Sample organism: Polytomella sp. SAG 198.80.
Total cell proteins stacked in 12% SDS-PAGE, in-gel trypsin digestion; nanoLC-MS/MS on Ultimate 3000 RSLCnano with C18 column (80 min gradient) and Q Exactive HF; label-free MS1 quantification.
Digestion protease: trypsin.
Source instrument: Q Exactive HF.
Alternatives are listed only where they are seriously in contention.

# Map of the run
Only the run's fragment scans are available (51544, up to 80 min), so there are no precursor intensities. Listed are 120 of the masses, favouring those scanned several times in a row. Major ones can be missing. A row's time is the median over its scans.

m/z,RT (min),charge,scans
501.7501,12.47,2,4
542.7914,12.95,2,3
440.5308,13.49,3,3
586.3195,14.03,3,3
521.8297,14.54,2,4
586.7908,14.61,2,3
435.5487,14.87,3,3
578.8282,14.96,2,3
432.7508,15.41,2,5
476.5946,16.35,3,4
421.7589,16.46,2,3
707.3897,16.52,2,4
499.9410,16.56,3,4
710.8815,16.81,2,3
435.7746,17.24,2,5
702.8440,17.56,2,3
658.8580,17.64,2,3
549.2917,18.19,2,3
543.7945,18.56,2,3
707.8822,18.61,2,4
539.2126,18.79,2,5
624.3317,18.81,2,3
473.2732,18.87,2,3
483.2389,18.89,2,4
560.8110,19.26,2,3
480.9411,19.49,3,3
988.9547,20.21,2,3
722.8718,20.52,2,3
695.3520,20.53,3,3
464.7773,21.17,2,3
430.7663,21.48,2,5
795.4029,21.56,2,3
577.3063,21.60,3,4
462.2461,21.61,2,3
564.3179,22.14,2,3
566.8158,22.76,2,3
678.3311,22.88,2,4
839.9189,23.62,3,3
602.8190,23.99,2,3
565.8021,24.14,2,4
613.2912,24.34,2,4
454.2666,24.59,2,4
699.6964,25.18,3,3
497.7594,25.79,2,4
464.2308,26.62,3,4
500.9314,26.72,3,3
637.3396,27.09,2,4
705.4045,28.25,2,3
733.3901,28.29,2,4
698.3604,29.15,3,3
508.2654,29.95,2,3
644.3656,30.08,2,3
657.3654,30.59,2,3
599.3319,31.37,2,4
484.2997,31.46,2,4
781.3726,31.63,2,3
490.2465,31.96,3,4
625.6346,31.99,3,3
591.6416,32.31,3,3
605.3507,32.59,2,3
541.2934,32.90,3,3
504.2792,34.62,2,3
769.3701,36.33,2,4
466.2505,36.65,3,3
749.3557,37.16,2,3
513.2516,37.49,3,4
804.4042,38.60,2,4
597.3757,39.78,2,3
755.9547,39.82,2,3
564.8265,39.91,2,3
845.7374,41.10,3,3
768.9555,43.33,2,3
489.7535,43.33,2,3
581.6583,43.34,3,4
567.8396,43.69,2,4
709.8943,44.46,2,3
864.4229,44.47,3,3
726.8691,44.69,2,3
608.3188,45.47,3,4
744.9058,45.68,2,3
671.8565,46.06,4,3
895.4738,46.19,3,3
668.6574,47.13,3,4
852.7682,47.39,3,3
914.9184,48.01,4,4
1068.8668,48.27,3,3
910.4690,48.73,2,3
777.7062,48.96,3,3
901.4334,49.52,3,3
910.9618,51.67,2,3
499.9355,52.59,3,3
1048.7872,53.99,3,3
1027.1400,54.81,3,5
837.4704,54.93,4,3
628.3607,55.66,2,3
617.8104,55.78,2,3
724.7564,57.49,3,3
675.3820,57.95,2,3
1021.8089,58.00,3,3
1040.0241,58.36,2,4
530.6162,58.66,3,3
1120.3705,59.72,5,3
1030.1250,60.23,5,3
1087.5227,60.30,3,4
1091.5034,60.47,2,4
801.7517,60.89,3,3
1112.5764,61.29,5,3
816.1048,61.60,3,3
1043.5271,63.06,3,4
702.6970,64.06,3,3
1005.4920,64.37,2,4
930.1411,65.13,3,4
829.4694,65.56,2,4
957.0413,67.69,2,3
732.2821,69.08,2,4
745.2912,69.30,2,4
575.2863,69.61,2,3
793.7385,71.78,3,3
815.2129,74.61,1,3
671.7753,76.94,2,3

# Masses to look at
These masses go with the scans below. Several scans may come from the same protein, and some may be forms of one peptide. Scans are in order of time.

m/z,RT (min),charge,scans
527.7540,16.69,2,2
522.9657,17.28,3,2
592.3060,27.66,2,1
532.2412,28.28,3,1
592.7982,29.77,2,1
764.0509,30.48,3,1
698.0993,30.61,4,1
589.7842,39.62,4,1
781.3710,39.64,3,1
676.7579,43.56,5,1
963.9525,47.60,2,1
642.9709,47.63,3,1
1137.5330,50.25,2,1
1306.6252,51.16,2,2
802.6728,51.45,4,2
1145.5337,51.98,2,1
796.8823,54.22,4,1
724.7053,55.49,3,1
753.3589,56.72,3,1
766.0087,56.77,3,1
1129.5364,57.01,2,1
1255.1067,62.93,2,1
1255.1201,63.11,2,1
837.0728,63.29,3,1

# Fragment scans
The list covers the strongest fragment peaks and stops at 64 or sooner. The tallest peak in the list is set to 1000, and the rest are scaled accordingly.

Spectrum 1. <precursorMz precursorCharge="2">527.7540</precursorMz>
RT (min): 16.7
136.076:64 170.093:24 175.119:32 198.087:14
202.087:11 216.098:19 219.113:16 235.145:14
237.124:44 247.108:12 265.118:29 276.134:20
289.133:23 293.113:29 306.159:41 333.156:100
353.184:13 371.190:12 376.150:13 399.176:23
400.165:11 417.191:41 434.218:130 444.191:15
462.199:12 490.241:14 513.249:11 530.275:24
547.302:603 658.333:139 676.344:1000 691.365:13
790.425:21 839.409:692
Possible identities:
* GGTYELQMR | very high
Source protein: pyruvate decarboxylase (PPAR00522_LOCUS19080, A0A7S0VED7, Polytomella parva)
Peaks accounted for: 175.119 = y1, 306.159 = y2, 434.218 = y3, 547.302 = y4, 676.344 = y5, 839.409 = y6, 216.098 = b3, 289.133 = y2-NH3, 417.191 = y3-NH3, 530.275 = y4-NH3, 658.333 = y5-H2O, 490.241 = y8-H2O²⁺, 198.087 = b3-H2O, 237.124 = internal-TY-CO, 247.108 = internal-TY-H2O, 265.118 = internal-TY, 293.113 = internal-YE, 353.184 = internal-ELQ-H2O, 371.190 = internal-ELQ, 136.076 = imm. Y

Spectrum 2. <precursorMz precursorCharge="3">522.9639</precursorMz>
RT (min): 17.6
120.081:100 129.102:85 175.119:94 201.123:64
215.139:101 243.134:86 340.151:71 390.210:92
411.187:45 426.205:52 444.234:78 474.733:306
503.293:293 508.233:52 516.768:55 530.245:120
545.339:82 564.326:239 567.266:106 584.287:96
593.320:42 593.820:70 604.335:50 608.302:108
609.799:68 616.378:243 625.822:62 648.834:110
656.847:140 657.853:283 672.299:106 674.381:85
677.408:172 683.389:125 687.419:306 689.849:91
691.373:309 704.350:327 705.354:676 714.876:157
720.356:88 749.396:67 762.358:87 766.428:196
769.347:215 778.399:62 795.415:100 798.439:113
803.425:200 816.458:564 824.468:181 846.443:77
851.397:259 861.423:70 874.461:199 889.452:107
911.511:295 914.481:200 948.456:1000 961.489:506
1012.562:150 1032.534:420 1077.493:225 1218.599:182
Possible identities:
* VKVNNTSFINFKR | high
Source protein: pyruvate decarboxylase (PPAR00522_LOCUS19080, A0A7S0VED7, Polytomella parva)
Peaks accounted for: 175.119 = y1, 564.326 = y4, 677.408 = y5, 911.511 = y7, 1012.562 = y8, 120.081 = imm. F

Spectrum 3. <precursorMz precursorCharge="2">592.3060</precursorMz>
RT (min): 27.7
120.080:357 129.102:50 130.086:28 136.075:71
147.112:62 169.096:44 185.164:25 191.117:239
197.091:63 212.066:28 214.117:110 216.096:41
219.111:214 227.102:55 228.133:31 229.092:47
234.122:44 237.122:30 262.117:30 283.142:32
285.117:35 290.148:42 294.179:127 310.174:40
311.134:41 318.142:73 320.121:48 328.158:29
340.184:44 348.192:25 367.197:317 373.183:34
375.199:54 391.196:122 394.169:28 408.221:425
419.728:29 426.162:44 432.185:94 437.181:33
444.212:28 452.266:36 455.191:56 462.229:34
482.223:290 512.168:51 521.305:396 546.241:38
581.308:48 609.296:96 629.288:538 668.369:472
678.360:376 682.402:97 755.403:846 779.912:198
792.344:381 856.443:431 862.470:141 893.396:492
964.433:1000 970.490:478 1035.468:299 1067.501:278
Possible identities:
* VNNTSFINFK | very high
Source protein: pyruvate decarboxylase (PPAR00522_LOCUS19080, A0A7S0VED7, Polytomella parva)
Peaks accounted for: 147.112 = y1, 294.179 = y2, 408.221 = y3, 521.305 = y4, 668.369 = y5, 755.403 = y6, 856.443 = y7, 970.490 = y8, 214.117 = b2, 328.158 = b3, 129.102 = y1-H2O, 130.086 = y1-NH3, 391.196 = y3-NH3, 1067.501 = y9-NH3, 197.091 = b2-NH3, 311.134 = b3-NH3, 216.096 = internal-NT, 228.133 = internal-IN, 229.092 = internal-NN, 234.122 = internal-NF-CO, 262.117 = internal-NF, 348.192 = internal-SFI, 375.199 = internal-FIN, 462.229 = internal-SFIN, 120.080 = imm. F
Probably mixed in: FAATYFDGYK, 2+, precursor 591.77. Ions: 219.111 = b2, 290.148 = b3, 310.174 = y2, 367.197 = y3, 482.223 = y4, 629.288 = y5, 893.396 = y7, 964.433 = y8, 1035.468 = y9

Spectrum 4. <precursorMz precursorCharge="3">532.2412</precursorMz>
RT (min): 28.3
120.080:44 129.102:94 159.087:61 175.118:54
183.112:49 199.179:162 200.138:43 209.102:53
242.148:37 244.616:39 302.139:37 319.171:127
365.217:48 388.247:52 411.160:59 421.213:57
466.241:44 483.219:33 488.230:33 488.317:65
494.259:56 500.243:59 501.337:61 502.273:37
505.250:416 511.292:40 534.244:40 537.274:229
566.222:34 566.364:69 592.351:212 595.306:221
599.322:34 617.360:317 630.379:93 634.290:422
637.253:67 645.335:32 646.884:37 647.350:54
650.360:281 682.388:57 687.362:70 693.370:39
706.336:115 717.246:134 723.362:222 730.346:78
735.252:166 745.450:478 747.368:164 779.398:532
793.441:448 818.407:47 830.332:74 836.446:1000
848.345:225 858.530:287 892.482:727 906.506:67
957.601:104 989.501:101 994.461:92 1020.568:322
Possible identities:
* DDC[+57.0215]SKELLEWGSR | very high
Source protein: pyruvate decarboxylase (PPAR00522_LOCUS19080, A0A7S0VED7, Polytomella parva)
Peaks accounted for: 175.118 = y1, 319.171 = y3, 505.250 = y4, 634.290 = y5, 747.368 = y6, 989.501 = y8, 735.252 = b6, 848.345 = b7, 488.230 = y4-NH3, 244.616 = y4-NH3²⁺, 730.346 = y6-NH3, 717.246 = b6-H2O, 830.332 = b7-H2O

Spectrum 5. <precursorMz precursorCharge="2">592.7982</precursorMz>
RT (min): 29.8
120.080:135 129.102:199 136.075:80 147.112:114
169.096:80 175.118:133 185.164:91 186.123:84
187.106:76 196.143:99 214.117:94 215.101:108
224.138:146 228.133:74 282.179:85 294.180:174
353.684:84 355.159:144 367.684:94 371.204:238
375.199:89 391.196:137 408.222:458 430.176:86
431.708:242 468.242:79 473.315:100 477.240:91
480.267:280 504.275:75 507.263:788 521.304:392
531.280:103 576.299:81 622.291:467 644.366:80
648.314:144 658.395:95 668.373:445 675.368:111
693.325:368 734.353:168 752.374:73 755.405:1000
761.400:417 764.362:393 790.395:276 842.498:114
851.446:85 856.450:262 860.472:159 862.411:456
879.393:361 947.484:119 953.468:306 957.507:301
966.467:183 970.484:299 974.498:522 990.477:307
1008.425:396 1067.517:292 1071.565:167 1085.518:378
Compared with scan 3, the neutral mass is about 0.98 Da heavier. The peaks in common include scan 3's y1, y2, y3, y4, y5, y6, y7 and y8. Moved by the same mass: that scan's b2 to 215.101.
Possible identities:
* VN[+0.9840]NTSFINFK | very high
Source protein: pyruvate decarboxylase (PPAR00522_LOCUS19080, A0A7S0VED7, Polytomella parva)
Peaks accounted for: 147.112 = y1, 294.180 = y2, 408.222 = y3, 521.304 = y4, 668.373 = y5, 755.405 = y6, 856.450 = y7, 970.484 = y8, 1085.518 = y9, 215.101 = b2, 129.102 = y1-H2O, 391.196 = y3-NH3, 504.275 = y4-NH3, 953.468 = y8-NH3, 477.240 = y8-NH3²⁺, 1067.517 = y9-H2O, 187.106 = a2, 375.199 = internal-FIN, 120.080 = imm. F

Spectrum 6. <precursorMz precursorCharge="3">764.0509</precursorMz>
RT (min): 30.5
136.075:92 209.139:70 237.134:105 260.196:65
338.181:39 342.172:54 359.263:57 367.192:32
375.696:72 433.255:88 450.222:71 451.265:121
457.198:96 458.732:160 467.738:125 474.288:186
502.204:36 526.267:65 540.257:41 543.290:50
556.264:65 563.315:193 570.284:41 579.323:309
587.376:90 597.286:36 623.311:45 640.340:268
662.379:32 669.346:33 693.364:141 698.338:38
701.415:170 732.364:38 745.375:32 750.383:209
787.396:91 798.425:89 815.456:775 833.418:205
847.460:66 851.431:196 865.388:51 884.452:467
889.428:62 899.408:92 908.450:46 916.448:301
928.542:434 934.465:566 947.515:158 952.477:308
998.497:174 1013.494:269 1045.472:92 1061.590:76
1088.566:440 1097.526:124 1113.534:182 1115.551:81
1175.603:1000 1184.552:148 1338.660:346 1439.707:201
Possible identities:
* HVTIQNGTTYSC[+57.0215]INNIDVLK | very high
Source protein: pyruvate decarboxylase (PPAR00522_LOCUS19080, A0A7S0VED7, Polytomella parva)
Peaks accounted for: 260.196 = y2, 359.263 = y3, 474.288 = y4, 587.376 = y5, 701.415 = y6, 815.456 = y7, 928.542 = y8, 1088.566 = y9, 1175.603 = y10, 1338.660 = y11, 1439.707 = y12, 237.134 = b2, 338.181 = b3, 451.265 = b4, 579.323 = b5, 693.364 = b6, 750.383 = b7, 375.696 = b7²⁺, 851.431 = b8, 952.477 = b9, 1115.551 = b10, 798.425 = y7-NH3, 433.255 = b4-H2O, 833.418 = b8-H2O, 934.465 = b9-H2O, 467.738 = b9-H2O²⁺, 1097.526 = b10-H2O, 1184.552 = b11-H2O, 209.139 = a2, 342.172 = internal-INN, 457.198 = internal-NNID, 502.204 = internal-C[+57.0215]INN, 136.075 = imm. Y

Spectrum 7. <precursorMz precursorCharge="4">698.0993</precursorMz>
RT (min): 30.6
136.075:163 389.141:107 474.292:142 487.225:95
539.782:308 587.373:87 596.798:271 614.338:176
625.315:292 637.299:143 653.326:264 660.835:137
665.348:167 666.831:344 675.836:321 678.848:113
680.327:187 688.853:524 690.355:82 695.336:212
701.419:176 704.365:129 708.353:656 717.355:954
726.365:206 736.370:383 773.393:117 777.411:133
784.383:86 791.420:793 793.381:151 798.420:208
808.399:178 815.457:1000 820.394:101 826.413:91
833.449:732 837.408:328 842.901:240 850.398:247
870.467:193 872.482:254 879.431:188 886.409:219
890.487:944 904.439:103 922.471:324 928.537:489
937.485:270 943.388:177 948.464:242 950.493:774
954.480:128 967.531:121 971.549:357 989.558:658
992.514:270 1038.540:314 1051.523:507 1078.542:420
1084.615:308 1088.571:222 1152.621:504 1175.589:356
Against scan 6, this peptide measures about 499.24 Da heavier. Recurring here: that scan's y4, y5, y6, y7, y8, y9 and y10. Shifted by that mass, divided by the ion's charge: scan 6's b2 to 736.370 (b6 here), b3 to 837.408 (b7 here), b4 to 950.493 (b8 here), b5 to 1078.542 (b9 here), b7²⁺ to 625.315 (b11²⁺ here).
Possible identities:
* IDDRHVTIQNGTTYSC[+57.0215]INNIDVLK | very high
Source protein: pyruvate decarboxylase (PPAR00522_LOCUS19080, A0A7S0VED7, Polytomella parva)
Peaks accounted for: 474.292 = y4, 587.373 = y5, 701.419 = y6, 815.457 = y7, 928.537 = y8, 1088.571 = y9, 1175.589 = y10, 637.299 = b5, 736.370 = b6, 837.408 = b7, 950.493 = b8, 1078.542 = b9, 539.782 = b9²⁺, 596.798 = b10²⁺, 625.315 = b11²⁺, 675.836 = b12²⁺, 726.365 = b13²⁺, 798.420 = y7-NH3, 660.835 = y11-H2O²⁺, 820.394 = b7-NH3, 666.831 = b12-H2O²⁺, 717.355 = b13-H2O²⁺, 842.901 = b15-NH3²⁺, 136.075 = imm. Y

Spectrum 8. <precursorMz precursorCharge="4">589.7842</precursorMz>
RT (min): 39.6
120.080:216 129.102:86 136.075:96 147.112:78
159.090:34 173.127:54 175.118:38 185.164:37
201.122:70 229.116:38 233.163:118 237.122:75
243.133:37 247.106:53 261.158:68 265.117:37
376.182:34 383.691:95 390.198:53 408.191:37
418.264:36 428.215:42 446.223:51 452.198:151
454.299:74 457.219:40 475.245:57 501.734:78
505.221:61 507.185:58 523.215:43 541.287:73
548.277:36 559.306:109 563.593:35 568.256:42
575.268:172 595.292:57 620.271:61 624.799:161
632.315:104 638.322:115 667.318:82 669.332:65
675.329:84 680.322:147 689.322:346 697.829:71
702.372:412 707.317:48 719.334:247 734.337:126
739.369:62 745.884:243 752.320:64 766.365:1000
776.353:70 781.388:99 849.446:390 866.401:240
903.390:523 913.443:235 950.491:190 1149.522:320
Possible identities:
* KTDTLC[+57.0215]FIEVFVHKDDC[+71.0371]SK | moderate
Source protein: pyruvate decarboxylase (PPAR00522_LOCUS19080, A0A7S0VED7, Polytomella parva), if the peptide is right
Peaks accounted for: 147.112 = y1, 408.191 = y3, 523.215 = y4, 903.390 = y7, 452.198 = y7²⁺, 501.734 = y8²⁺, 1149.522 = y9, 575.268 = y9²⁺, 624.799 = y10²⁺, 689.322 = y11²⁺, 446.223 = b4, 559.306 = b5, 719.334 = b6, 866.401 = b7, 129.102 = y1-H2O, 680.322 = y11-H2O²⁺, 428.215 = b4-H2O, 541.287 = b5-H2O, 595.292 = b10-H2O²⁺, 669.332 = b11-NH3²⁺, 201.122 = internal-EV-CO, 229.116 = internal-EV, 233.163 = internal-FI-CO, 243.133 = internal-IE, 261.158 = internal-FI, 376.182 = internal-EVF, 390.198 = internal-FIE, 120.080 = imm. F

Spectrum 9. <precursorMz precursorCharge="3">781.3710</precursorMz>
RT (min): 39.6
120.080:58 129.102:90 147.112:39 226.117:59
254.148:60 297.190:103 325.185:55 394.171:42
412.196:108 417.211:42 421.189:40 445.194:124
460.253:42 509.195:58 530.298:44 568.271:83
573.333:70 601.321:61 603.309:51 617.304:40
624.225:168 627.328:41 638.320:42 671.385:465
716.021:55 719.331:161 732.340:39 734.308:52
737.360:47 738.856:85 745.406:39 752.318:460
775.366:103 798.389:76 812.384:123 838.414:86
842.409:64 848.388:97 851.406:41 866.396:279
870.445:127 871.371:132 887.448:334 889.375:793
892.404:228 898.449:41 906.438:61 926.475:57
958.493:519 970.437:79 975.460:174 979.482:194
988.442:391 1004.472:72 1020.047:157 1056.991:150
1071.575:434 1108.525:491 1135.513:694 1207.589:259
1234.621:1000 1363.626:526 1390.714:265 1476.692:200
Possible identities:
* KTDTLC[+57.0215]FIEVFVHKDDC[+57.0215]SK | very high
Source protein: pyruvate decarboxylase (PPAR00522_LOCUS19080, A0A7S0VED7, Polytomella parva)
Peaks accounted for: 147.112 = y1, 394.171 = y3, 509.195 = y4, 624.225 = y5, 752.318 = y6, 889.375 = y7, 445.194 = y7²⁺, 988.442 = y8, 1135.513 = y9, 1363.626 = y11, 1476.692 = y12, 738.856 = y12²⁺, 812.384 = y13²⁺, 892.404 = y14²⁺, 1056.991 = y17²⁺, 719.331 = b6, 866.396 = b7, 979.482 = b8, 1108.525 = b9, 1207.589 = b10, 129.102 = y1-H2O, 734.308 = y6-H2O, 871.371 = y7-H2O, 970.437 = y8-H2O, 848.388 = b7-H2O, 775.366 = parent-H2O³⁺, 421.189 = internal-LC[+57.0215]F, 120.080 = imm. F

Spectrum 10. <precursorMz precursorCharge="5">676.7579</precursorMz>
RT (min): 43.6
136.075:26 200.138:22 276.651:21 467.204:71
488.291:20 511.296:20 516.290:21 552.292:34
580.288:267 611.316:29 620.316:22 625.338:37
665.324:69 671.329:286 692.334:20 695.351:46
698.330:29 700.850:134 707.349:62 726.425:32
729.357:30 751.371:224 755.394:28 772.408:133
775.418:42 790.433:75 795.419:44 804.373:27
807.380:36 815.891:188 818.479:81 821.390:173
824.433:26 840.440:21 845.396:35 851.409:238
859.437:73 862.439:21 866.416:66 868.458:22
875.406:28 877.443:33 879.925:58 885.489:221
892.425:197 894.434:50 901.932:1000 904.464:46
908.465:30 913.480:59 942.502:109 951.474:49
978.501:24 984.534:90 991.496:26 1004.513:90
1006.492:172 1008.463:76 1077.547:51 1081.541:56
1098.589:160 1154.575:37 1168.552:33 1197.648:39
Possible identities:
* RM[+15.9949]YLPLSEPAPLKDDEPITVNVLFNHVQK | high
Source protein: pyruvate decarboxylase (PPAR00522_LOCUS19080, A0A7S0VED7, Polytomella parva)
Peaks accounted for: 511.296 = y4, 625.338 = y5, 772.408 = y6, 885.489 = y7, 1098.589 = y9, 1197.648 = y10, 467.204 = b3, 580.288 = b4, 790.433 = b6, 877.443 = b7, 1006.492 = b8, 868.458 = y7-NH3, 516.290 = b4-CH4SO, 726.425 = b6-CH4SO, 859.437 = b7-H2O, 942.502 = b8-CH4SO, 552.292 = a4, 978.501 = a8, 698.330 = internal-PLKDDE, 136.075 = imm. Y

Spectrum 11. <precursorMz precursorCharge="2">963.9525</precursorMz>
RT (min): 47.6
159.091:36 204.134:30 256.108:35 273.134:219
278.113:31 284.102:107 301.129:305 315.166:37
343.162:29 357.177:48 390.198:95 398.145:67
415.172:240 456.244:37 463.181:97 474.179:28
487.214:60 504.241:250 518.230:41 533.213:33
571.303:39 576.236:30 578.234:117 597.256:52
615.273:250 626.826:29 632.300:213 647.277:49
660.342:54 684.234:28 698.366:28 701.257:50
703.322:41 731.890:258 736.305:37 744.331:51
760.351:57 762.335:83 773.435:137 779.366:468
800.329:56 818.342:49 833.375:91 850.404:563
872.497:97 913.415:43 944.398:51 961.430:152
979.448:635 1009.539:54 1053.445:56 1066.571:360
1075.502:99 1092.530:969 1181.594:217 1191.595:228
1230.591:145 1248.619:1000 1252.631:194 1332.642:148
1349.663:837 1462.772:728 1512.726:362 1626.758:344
Possible identities:
* NWNYTGVIEAFQNGEGK | very high
Source protein: pyruvate decarboxylase (PPAR00522_LOCUS19080, A0A7S0VED7, Polytomella parva)
Peaks accounted for: 204.134 = y2, 390.198 = y4, 504.241 = y5, 632.300 = y6, 779.366 = y7, 850.404 = y8, 979.448 = y9, 1092.530 = y10, 1191.595 = y11, 1248.619 = y12, 1349.663 = y13, 1512.726 = y14, 1626.758 = y15, 301.129 = b2, 415.172 = b3, 578.234 = b4, 736.305 = b6, 315.166 = y3-H2O, 487.214 = y5-NH3, 615.273 = y6-NH3, 762.335 = y7-NH3, 833.375 = y8-NH3, 961.430 = y9-H2O, 1075.502 = y10-NH3, 1332.642 = y13-NH3, 284.102 = b2-NH3, 398.145 = b3-NH3, 818.342 = b7-NH3, 273.134 = a2, 278.113 = internal-NY, 159.091 = imm. W

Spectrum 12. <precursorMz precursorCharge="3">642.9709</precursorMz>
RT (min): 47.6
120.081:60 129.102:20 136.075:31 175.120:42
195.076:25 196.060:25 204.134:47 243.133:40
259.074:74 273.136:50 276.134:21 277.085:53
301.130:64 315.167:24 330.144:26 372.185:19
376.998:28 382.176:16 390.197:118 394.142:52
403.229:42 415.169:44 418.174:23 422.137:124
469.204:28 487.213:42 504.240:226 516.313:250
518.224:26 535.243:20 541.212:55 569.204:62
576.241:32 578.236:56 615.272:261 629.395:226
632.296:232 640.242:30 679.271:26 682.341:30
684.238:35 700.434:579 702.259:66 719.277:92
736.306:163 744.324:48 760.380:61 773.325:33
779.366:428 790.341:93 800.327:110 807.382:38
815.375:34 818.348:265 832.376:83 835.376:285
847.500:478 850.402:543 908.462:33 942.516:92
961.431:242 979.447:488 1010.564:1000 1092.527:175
The same neutral mass as scan 11, at another charge and at about the same time. The peaks in common include that scan's y2, y4, y5, y6, y7, y8, y9 and y10.
Possible identities:
* NWNYTGVIEAFQNGEGK | very high
Source protein: pyruvate decarboxylase (PPAR00522_LOCUS19080, A0A7S0VED7, Polytomella parva)
Peaks accounted for: 204.134 = y2, 390.197 = y4, 504.240 = y5, 632.296 = y6, 779.366 = y7, 850.402 = y8, 979.447 = y9, 1092.527 = y10, 301.130 = b2, 415.169 = b3, 578.236 = b4, 736.306 = b6, 835.376 = b7, 129.102 = y1-H2O, 315.167 = y3-H2O, 372.185 = y4-H2O, 487.213 = y5-NH3, 615.272 = y6-NH3, 961.431 = y9-H2O, 719.277 = b6-NH3, 818.348 = b7-NH3, 273.136 = a2, 807.382 = a7, 243.133 = internal-IE, 276.134 = internal-FQ, 120.081 = imm. F, 136.075 = imm. Y

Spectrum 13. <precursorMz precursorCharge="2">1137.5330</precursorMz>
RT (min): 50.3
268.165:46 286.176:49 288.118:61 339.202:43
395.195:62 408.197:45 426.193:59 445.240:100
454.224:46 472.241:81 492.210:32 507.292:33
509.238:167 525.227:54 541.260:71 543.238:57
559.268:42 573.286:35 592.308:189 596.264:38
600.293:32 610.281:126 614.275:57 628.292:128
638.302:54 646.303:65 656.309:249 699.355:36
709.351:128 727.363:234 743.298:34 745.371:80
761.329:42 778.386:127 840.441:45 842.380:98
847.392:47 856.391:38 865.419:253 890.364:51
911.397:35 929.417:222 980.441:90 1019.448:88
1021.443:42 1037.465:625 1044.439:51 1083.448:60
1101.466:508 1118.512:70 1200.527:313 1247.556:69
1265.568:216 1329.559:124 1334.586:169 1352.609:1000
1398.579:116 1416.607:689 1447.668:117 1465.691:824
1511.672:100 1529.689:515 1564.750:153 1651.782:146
Possible identities:
* ALTADSSVISEVGDSWFNTM[+15.9949]K | very high
Source protein: pyruvate decarboxylase (PPAR00522_LOCUS19080, A0A7S0VED7, Polytomella parva)
Peaks accounted for: 395.195 = y3, 509.238 = y4, 656.309 = y5, 842.380 = y6, 929.417 = y7, 1044.439 = y8, 1101.466 = y9, 1200.527 = y10, 1416.607 = y12, 1529.689 = y13, 286.176 = b3, 472.241 = b5, 559.268 = b6, 646.303 = b7, 745.371 = b8, 445.240 = y4-CH4SO, 492.210 = y4-NH3, 592.308 = y5-CH4SO, 638.302 = y5-H2O, 778.386 = y6-CH4SO, 865.419 = y7-CH4SO, 980.441 = y8-CH4SO, 1037.465 = y9-CH4SO, 1083.448 = y9-H2O, 1352.609 = y12-CH4SO, 1465.691 = y13-CH4SO, 1511.672 = y13-H2O, 1651.782 = y15-CH4SO, 268.165 = b3-H2O, 339.202 = b4-H2O, 454.224 = b5-H2O, 541.260 = b6-H2O, 628.292 = b7-H2O, 727.363 = b8-H2O, 840.441 = b9-H2O, 288.118 = internal-TAD

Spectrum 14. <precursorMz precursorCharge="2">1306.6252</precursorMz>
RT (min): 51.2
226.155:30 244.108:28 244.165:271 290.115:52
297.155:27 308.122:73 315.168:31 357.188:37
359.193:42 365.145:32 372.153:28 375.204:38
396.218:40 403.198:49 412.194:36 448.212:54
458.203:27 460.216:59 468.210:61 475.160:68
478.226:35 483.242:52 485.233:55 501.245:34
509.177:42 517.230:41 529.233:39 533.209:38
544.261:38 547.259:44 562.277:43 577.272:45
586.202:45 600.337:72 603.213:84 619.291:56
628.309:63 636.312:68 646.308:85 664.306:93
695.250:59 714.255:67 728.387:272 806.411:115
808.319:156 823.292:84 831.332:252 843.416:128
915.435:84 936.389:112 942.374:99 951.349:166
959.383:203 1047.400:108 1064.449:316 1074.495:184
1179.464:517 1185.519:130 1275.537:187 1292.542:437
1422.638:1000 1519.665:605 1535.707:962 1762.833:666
Possible identities:
* YGSIGWSVGAVLGYQC[+57.0215]ADQQLDPK | very high
Source protein: pyruvate decarboxylase (PPAR00522_LOCUS19080, A0A7S0VED7, Polytomella parva)
Peaks accounted for: 244.165 = y2, 359.193 = y3, 600.337 = y5, 728.387 = y6, 843.416 = y7, 1074.495 = y9, 1422.638 = y12, 1535.707 = y13, 1762.833 = y16, 308.122 = b3, 478.226 = b5, 664.306 = b6, 226.155 = y2-H2O, 1185.519 = y10-NH3, 290.115 = b3-H2O, 403.198 = b4-H2O, 460.216 = b5-H2O, 636.312 = a6, 244.108 = internal-GW, 357.188 = internal-IGW, 475.160 = internal-QC[+57.0215]AD, 485.233 = internal-DQQL, 509.177 = internal-GYQC[+57.0215]

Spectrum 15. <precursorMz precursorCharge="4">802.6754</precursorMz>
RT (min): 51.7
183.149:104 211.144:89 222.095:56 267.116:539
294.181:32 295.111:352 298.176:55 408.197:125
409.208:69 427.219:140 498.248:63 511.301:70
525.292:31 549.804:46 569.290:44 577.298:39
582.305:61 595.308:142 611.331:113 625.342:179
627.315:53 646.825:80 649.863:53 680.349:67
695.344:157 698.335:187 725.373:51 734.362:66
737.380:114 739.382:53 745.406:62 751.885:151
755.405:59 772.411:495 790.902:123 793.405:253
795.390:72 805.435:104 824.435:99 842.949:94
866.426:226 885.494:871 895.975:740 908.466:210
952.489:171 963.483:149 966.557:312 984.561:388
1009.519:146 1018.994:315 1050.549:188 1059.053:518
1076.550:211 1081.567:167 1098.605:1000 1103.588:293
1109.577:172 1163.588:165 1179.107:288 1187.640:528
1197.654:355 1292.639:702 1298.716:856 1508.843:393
Against scan 10, this peptide measures about 172.08 Da lighter. The peaks in common include scan 10's y4, y5, y6, y7, y9 and y10. Shifted by that mass: that scan's b4 to 408.197 (b3 here).
Possible identities:
* MYLPLSEPAPLKDDEPITVNVLFNHVQK | high
Source protein: pyruvate decarboxylase (PPAR00522_LOCUS19080, A0A7S0VED7, Polytomella parva)
Peaks accounted for: 511.301 = y4, 625.342 = y5, 772.411 = y6, 885.494 = y7, 984.561 = y8, 1098.605 = y9, 549.804 = y9²⁺, 1197.654 = y10, 1298.716 = y11, 649.863 = y11²⁺, 1508.843 = y13, 1103.588 = y19²⁺, 1187.640 = y21²⁺, 295.111 = b2, 408.197 = b3, 1081.567 = y9-NH3, 1179.107 = y21-NH3²⁺, 267.116 = a2, 183.149 = internal-LP-CO, 211.144 = internal-LP, 298.176 = internal-PLS, 427.219 = internal-PLSE, 498.248 = internal-FNHV, 569.290 = internal-PLKDD, 595.308 = internal-PLSEPA, 698.335 = internal-PLKDDE

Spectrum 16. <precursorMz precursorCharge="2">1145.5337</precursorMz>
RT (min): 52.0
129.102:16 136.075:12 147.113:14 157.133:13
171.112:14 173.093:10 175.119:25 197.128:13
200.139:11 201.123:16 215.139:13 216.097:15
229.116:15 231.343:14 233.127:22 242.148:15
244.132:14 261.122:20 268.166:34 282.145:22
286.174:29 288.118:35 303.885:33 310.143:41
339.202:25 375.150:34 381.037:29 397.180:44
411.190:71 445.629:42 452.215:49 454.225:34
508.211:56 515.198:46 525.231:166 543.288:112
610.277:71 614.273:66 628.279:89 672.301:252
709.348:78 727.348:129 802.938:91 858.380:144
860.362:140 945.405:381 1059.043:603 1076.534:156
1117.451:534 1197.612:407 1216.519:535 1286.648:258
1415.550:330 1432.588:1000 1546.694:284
Relative to scan 13, the neutral mass is about 16.00 Da heavier. The peaks in common include scan 13's b3. Moved by the same mass: that scan's y3 to 411.190, y4 to 525.231, y5 to 672.301, y6 to 858.380, y7 to 945.405.
Possible identities:
* ALTADSSVISEVGDSWFNTM[+31.9898]K | high
Source protein: pyruvate decarboxylase (PPAR00522_LOCUS19080, A0A7S0VED7, Polytomella parva)
Peaks accounted for: 147.113 = y1, 310.143 = y2, 411.190 = y3, 525.231 = y4, 672.301 = y5, 858.380 = y6, 945.405 = y7, 1117.451 = y9, 1216.519 = y10, 1432.588 = y12, 286.174 = b3, 129.102 = y1-H2O, 508.211 = y4-NH3, 1415.550 = y12-NH3, 268.166 = b3-H2O, 339.202 = b4-H2O, 454.225 = b5-H2O, 628.279 = b7-H2O, 727.348 = b8-H2O, 157.133 = a2, 173.093 = internal-TA, 197.128 = internal-LT-H2O, 201.123 = internal-IS, 215.139 = internal-LT, 216.097 = internal-NT, 229.116 = internal-EV, 288.118 = internal-TAD, 375.150 = internal-TADS

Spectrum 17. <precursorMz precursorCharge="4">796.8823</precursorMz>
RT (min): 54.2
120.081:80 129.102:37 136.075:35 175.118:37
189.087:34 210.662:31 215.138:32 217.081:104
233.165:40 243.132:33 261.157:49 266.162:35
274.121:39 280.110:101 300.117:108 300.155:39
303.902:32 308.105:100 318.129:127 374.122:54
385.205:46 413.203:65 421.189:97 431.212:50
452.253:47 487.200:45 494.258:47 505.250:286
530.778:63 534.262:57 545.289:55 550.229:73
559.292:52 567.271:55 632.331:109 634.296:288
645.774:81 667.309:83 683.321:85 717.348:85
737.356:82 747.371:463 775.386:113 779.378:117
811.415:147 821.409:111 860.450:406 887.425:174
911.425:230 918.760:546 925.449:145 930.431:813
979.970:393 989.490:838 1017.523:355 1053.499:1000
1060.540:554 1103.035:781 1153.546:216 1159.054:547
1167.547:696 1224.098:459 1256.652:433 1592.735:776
Against scan 4, this peptide measures about 1589.80 Da heavier. Shared peaks include that scan's y1, y4, y5, y6 and y8.
Possible identities:
* TDTLC[+57.0215]FIEVFVHKDDC[+57.0215]SKELLEWGSR | very high
Source protein: pyruvate decarboxylase (PPAR00522_LOCUS19080, A0A7S0VED7, Polytomella parva)
Peaks accounted for: 175.118 = y1, 505.250 = y4, 634.296 = y5, 747.371 = y6, 860.450 = y7, 989.490 = y8, 559.292 = y9²⁺, 930.431 = y15²⁺, 979.970 = y16²⁺, 1053.499 = y17²⁺, 1103.035 = y18²⁺, 1167.547 = y19²⁺, 1224.098 = y20²⁺, 918.760 = y22³⁺, 217.081 = b2, 318.129 = b3, 431.212 = b4, 1159.054 = y19-NH3²⁺, 300.117 = b3-H2O, 413.203 = b4-H2O, 189.087 = a2, 215.138 = internal-TL, 233.165 = internal-FI-CO, 243.132 = internal-IE, 261.157 = internal-FI, 266.162 = internal-HK, 274.121 = internal-LC[+57.0215], 280.110 = internal-C[+57.0215]F-CO, 308.105 = internal-C[+57.0215]F, 421.189 = internal-LC[+57.0215]F, 550.229 = internal-C[+57.0215]FIE, 120.081 = imm. F

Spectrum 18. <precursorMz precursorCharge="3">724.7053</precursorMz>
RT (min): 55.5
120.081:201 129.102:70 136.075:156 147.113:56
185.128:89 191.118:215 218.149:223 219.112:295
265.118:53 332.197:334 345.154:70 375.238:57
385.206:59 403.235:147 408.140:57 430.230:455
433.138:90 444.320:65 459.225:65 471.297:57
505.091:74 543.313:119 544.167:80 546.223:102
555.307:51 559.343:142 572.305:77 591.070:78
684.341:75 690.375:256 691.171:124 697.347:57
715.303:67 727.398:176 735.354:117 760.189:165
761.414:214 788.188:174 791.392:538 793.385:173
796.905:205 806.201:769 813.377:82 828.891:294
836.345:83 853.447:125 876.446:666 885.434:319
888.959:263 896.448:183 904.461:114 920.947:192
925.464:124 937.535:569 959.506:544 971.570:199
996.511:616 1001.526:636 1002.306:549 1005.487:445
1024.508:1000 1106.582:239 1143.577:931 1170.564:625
Possible identities:
* AFLALAEASQFPITM[+15.9949]LPDAK with a sodium ion in place of a proton (+21.982 Da); the site is not settled | high
Source protein: pyruvate decarboxylase (PPAR00522_LOCUS19080, A0A7S0VED7, Polytomella parva)
Peaks accounted for: 147.113 = y1, 218.149 = y2, 430.230 = y4, 543.313 = y5, 791.392 = y7, 1001.526 = y9, 793.385 = y14²⁺, 828.891 = y15²⁺, 885.434 = y16²⁺, 920.947 = y17²⁺, 219.112 = b2, 332.197 = b3, 403.235 = b4, 896.448 = b9, 1024.508 = b10, 129.102 = y1-H2O, 727.398 = y7-CH4SO, 937.535 = y9-CH4SO, 796.905 = y15-CH4SO²⁺, 853.447 = y16-CH4SO²⁺, 876.446 = y16-H2O²⁺, 888.959 = y17-CH4SO²⁺, 191.118 = a2, 375.238 = a4, 996.511 = a10, 459.225 = internal-PITM[+15.9949], 120.081 = imm. F

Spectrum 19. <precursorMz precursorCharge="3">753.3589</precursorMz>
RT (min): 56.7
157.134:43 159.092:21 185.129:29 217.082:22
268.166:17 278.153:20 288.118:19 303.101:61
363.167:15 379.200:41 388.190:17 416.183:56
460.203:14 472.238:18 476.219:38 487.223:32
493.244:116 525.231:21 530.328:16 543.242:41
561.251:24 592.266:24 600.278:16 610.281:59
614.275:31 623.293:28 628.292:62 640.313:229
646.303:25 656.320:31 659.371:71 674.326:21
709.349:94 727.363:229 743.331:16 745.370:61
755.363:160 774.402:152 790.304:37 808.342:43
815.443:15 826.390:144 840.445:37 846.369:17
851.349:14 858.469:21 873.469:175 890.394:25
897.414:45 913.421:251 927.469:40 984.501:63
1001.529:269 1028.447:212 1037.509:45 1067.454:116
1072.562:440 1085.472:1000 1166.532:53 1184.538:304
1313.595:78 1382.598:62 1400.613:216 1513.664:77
Against scan 13, the neutral mass is about 16.00 Da lighter. Recurring here: that scan's b5, b7 and b8. Moved by the same mass: that scan's y3 to 379.200, y4 to 493.244, y5 to 640.313, y6 to 826.390, y7 to 913.421.
Possible identities:
* ALTADSSVISEVGDSWFNTMK | very high
Source protein: pyruvate decarboxylase (PPAR00522_LOCUS19080, A0A7S0VED7, Polytomella parva)
Peaks accounted for: 278.153 = y2, 379.200 = y3, 493.244 = y4, 640.313 = y5, 826.390 = y6, 913.421 = y7, 1028.447 = y8, 1085.472 = y9, 543.242 = y9²⁺, 1184.538 = y10, 1313.595 = y11, 1400.613 = y12, 185.129 = b2, 472.238 = b5, 646.303 = b7, 745.370 = b8, 476.219 = y4-NH3, 1067.454 = y9-H2O, 1166.532 = y10-H2O, 1382.598 = y12-H2O, 268.166 = b3-H2O, 628.292 = b7-H2O, 727.363 = b8-H2O, 840.445 = b9-H2O, 927.469 = b10-H2O, 157.134 = a2, 217.082 = internal-SE, 288.118 = internal-TAD, 363.167 = internal-FNT, 159.092 = imm. W

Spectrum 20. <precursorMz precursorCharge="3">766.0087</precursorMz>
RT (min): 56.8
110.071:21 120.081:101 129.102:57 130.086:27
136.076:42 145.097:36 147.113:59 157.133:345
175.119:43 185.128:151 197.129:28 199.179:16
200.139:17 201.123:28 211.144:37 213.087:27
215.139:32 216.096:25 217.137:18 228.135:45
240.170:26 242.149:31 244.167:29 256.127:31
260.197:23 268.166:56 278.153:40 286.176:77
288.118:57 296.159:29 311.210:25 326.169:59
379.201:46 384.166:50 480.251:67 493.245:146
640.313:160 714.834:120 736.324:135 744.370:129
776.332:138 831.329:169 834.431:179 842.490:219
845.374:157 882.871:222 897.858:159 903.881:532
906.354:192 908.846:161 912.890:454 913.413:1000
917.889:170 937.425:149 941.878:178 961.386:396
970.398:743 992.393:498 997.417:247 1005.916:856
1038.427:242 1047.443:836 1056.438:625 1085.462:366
Relative to scan 19, the neutral mass is about 37.95 Da heavier. Recurring here: that scan's b2, y2, y3, y4, y5, y7 and y9.
Possible identities:
* ALTADSSVISEVGDSWFNTMK, carrying a potassium ion in place of a proton (+37.956 Da) at an undetermined site | high
Source protein: pyruvate decarboxylase (PPAR00522_LOCUS19080, A0A7S0VED7, Polytomella parva)
Peaks accounted for: 147.113 = y1, 278.153 = y2, 379.201 = y3, 493.245 = y4, 640.313 = y5, 913.413 = y7, 1085.462 = y9, 776.332 = y13²⁺, 912.890 = y16²⁺, 970.398 = y17²⁺, 1005.916 = y18²⁺, 1056.438 = y19²⁺, 185.128 = b2, 286.176 = b3, 129.102 = y1-H2O, 130.086 = y1-NH3, 903.881 = y16-H2O²⁺, 997.417 = y18-NH3²⁺, 1047.443 = y19-H2O²⁺, 268.166 = b3-H2O, 157.133 = a2, 197.129 = internal-LT-H2O, 201.123 = internal-IS, 215.139 = internal-LT, 216.096 = internal-NT, 288.118 = internal-TAD, 120.081 = imm. F

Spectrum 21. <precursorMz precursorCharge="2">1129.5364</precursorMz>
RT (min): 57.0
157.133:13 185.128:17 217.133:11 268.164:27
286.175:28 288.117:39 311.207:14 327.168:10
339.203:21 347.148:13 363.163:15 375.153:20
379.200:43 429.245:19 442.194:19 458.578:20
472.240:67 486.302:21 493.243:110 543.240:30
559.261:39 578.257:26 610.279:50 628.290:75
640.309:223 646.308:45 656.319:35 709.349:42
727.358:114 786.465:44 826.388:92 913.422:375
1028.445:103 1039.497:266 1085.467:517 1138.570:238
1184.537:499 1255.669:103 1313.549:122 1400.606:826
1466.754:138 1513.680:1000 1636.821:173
Same neutral mass as scan 19, at another charge and at about the same time. Recurring here: scan 19's y4, y5, y6, y7, y8, y9, y10 and y12.
Possible identities:
* ALTADSSVISEVGDSWFNTMK | very high
Source protein: pyruvate decarboxylase (PPAR00522_LOCUS19080, A0A7S0VED7, Polytomella parva)
Peaks accounted for: 379.200 = y3, 493.243 = y4, 640.309 = y5, 826.388 = y6, 913.422 = y7, 1028.445 = y8, 1085.467 = y9, 1184.537 = y10, 1400.606 = y12, 1513.680 = y13, 185.128 = b2, 286.175 = b3, 472.240 = b5, 646.308 = b7, 268.164 = b3-H2O, 339.203 = b4-H2O, 628.290 = b7-H2O, 727.358 = b8-H2O, 157.133 = a2, 288.117 = internal-TAD, 363.163 = internal-FNT, 375.153 = internal-TADS

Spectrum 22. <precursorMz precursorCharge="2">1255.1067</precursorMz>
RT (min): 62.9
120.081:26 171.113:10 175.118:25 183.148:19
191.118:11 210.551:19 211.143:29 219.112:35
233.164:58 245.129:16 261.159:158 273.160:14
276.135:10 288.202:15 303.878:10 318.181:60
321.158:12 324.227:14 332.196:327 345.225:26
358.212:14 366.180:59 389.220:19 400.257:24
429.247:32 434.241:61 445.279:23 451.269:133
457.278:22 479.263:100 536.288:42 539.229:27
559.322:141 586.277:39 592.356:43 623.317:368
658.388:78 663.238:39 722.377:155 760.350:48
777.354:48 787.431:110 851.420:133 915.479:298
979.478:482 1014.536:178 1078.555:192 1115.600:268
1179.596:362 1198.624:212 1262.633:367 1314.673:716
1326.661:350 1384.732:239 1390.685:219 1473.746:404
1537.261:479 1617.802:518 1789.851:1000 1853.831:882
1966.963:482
Possible identities:
* LFAFIGDGSFQM[+15.9949]TVQEVSTM[+15.9949]LR | very high
Source protein: pyruvate decarboxylase (PPAR00522_LOCUS19080, A0A7S0VED7, Polytomella parva)
Peaks accounted for: 175.118 = y1, 288.202 = y2, 536.288 = y4, 623.317 = y5, 722.377 = y6, 851.420 = y7, 979.478 = y8, 1078.555 = y9, 1179.596 = y10, 261.159 = b2, 332.196 = b3, 479.263 = b4, 592.356 = b5, 559.322 = y5-CH4SO, 658.388 = y6-CH4SO, 787.431 = y7-CH4SO, 1115.600 = y10-CH4SO, 1262.633 = y11-CH4SO, 233.164 = a2, 451.269 = a4, 318.181 = internal-FIG, 366.180 = internal-FAF, 389.220 = internal-AFIG, 120.081 = imm. F

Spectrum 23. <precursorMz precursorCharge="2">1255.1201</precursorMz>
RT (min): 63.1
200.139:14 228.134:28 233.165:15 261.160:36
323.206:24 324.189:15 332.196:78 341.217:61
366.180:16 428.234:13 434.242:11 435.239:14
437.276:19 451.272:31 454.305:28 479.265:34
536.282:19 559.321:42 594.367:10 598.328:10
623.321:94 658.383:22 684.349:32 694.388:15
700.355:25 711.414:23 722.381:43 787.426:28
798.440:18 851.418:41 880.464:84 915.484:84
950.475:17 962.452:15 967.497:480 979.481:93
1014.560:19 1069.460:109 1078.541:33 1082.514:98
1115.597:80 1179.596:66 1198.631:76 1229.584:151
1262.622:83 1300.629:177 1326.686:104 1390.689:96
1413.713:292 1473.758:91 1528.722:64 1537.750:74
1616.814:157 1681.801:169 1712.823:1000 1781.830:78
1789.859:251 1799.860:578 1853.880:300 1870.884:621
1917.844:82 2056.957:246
The same precursor as scan 22 and at about the same time. The peaks in common include that scan's b4, y4, y5, y6, y7, y8, y9 and y10.
Possible identities:
* LFAFIGDGSFQM[+15.9949]TVQEVSTM[+15.9949]LR | high
Source protein: pyruvate decarboxylase (PPAR00522_LOCUS19080, A0A7S0VED7, Polytomella parva)
Peaks accounted for: 435.239 = y3, 536.282 = y4, 623.321 = y5, 722.381 = y6, 851.418 = y7, 979.481 = y8, 1078.541 = y9, 1179.596 = y10, 1917.844 = y17, 261.160 = b2, 332.196 = b3, 479.265 = b4, 658.383 = y6-CH4SO, 787.426 = y7-CH4SO, 915.484 = y8-CH4SO, 962.452 = y8-NH3, 1115.597 = y10-CH4SO, 1390.689 = y12-CH4SO, 1537.750 = y13-CH4SO, 1681.801 = y15-CH4SO, 2056.957 = b19-H2O, 233.165 = a2

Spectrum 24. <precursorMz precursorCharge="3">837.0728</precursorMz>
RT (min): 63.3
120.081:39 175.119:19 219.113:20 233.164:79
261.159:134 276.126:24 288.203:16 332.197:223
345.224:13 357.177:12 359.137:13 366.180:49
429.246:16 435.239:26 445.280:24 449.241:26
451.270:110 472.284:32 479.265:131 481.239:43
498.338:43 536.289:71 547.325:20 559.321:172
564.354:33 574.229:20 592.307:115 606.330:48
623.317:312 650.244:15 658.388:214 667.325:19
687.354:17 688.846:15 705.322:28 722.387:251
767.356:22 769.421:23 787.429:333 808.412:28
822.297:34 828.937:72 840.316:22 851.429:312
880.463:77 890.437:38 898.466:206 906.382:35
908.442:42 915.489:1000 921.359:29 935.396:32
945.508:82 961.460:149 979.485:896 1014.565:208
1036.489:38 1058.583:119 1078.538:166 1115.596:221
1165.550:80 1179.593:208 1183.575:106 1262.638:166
Same neutral mass as scan 22, at another charge and at about the same time. Recurring here: scan 22's y1, y2, y4, y5, y6, y7, y8 and y10.
Possible identities:
* LFAFIGDGSFQM[+15.9949]TVQEVSTM[+15.9949]LR | very high
Source protein: pyruvate decarboxylase (PPAR00522_LOCUS19080, A0A7S0VED7, Polytomella parva)
Peaks accounted for: 175.119 = y1, 288.203 = y2, 435.239 = y3, 536.289 = y4, 623.317 = y5, 722.387 = y6, 851.429 = y7, 979.485 = y8, 1179.593 = y10, 261.159 = b2, 332.197 = b3, 479.265 = b4, 908.442 = b9, 1183.575 = b11, 472.284 = y4-CH4SO, 559.321 = y5-CH4SO, 658.388 = y6-CH4SO, 787.429 = y7-CH4SO, 915.489 = y8-CH4SO, 481.239 = y8-H2O²⁺, 1262.638 = y11-CH4SO, 890.437 = b9-H2O, 233.164 = a2, 451.270 = a4, 219.113 = internal-FA, 357.177 = internal-VQE, 366.180 = internal-FAF, 120.081 = imm. F

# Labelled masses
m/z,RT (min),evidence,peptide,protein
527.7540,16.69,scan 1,GGTYELQMR,pyruvate decarboxylase (A0A7S0VED7)
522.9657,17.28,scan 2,VKVNNTSFINFKR,pyruvate decarboxylase (A0A7S0VED7)
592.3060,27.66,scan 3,VNNTSFINFK,pyruvate decarboxylase (A0A7S0VED7)
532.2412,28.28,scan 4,DDC[+57.0215]SKELLEWGSR,pyruvate decarboxylase (A0A7S0VED7)
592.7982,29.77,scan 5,VN[+0.9840]NTSFINFK,pyruvate decarboxylase (A0A7S0VED7)
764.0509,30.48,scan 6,HVTIQNGTTYSC[+57.0215]INNIDVLK,pyruvate decarboxylase (A0A7S0VED7)
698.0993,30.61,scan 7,IDDRHVTIQNGTTYSC[+57.0215]INNIDVLK,pyruvate decarboxylase (A0A7S0VED7)
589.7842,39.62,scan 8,KTDTLC[+57.0215]FIEVFVHKDDC[+71.0371]SK (uncertain),"pyruvate decarboxylase (A0A7S0VED7), if the peptide is right"
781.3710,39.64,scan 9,KTDTLC[+57.0215]FIEVFVHKDDC[+57.0215]SK,pyruvate decarboxylase (A0A7S0VED7)
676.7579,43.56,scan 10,RM[+15.9949]YLPLSEPAPLKDDEPITVNVLFNHVQK,pyruvate decarboxylase (A0A7S0VED7)
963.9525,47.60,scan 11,NWNYTGVIEAFQNGEGK,pyruvate decarboxylase (A0A7S0VED7)
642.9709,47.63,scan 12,NWNYTGVIEAFQNGEGK,pyruvate decarboxylase (A0A7S0VED7)
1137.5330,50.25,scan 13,ALTADSSVISEVGDSWFNTM[+15.9949]K,pyruvate decarboxylase (A0A7S0VED7)
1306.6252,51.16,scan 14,YGSIGWSVGAVLGYQC[+57.0215]ADQQLDPK,pyruvate decarboxylase (A0A7S0VED7)
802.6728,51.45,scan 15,MYLPLSEPAPLKDDEPITVNVLFNHVQK,pyruvate decarboxylase (A0A7S0VED7)
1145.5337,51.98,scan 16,ALTADSSVISEVGDSWFNTM[+31.9898]K,pyruvate decarboxylase (A0A7S0VED7)
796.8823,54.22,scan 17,TDTLC[+57.0215]FIEVFVHKDDC[+57.0215]SKELLEWGSR,pyruvate decarboxylase (A0A7S0VED7)
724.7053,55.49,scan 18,AFLALAEASQFPITM[+15.9949]LPDAK with a sodium ion in place of a proton (+21.982 Da) (unlocalised),pyruvate decarboxylase (A0A7S0VED7)
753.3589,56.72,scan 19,ALTADSSVISEVGDSWFNTMK,pyruvate decarboxylase (A0A7S0VED7)
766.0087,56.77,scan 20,ALTADSSVISEVGDSWFNTMK with a potassium ion in place of a proton (+37.956 Da) (unlocalised),pyruvate decarboxylase (A0A7S0VED7)
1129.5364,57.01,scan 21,ALTADSSVISEVGDSWFNTMK,pyruvate decarboxylase (A0A7S0VED7)
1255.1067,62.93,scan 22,LFAFIGDGSFQM[+15.9949]TVQEVSTM[+15.9949]LR,pyruvate decarboxylase (A0A7S0VED7)
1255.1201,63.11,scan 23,LFAFIGDGSFQM[+15.9949]TVQEVSTM[+15.9949]LR,pyruvate decarboxylase (A0A7S0VED7)
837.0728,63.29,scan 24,LFAFIGDGSFQM[+15.9949]TVQEVSTM[+15.9949]LR,pyruvate decarboxylase (A0A7S0VED7)

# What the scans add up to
- Scans 1, 2, 3, 4, 5, 6, 7, 9, 10, 11, 12, 13, 14, 15, 16, 17, 18, 19, 20, 21, 22, 23 and 24: 15 peptides of pyruvate decarboxylase (PPAR00522_LOCUS19080, A0A7S0VED7, Polytomella parva). These scans cover residues 232-251, 311-334, 340-401, 407-439, 442-463, 494-510 and 532-558 of its 570 residues. Scan 8 may belong here too.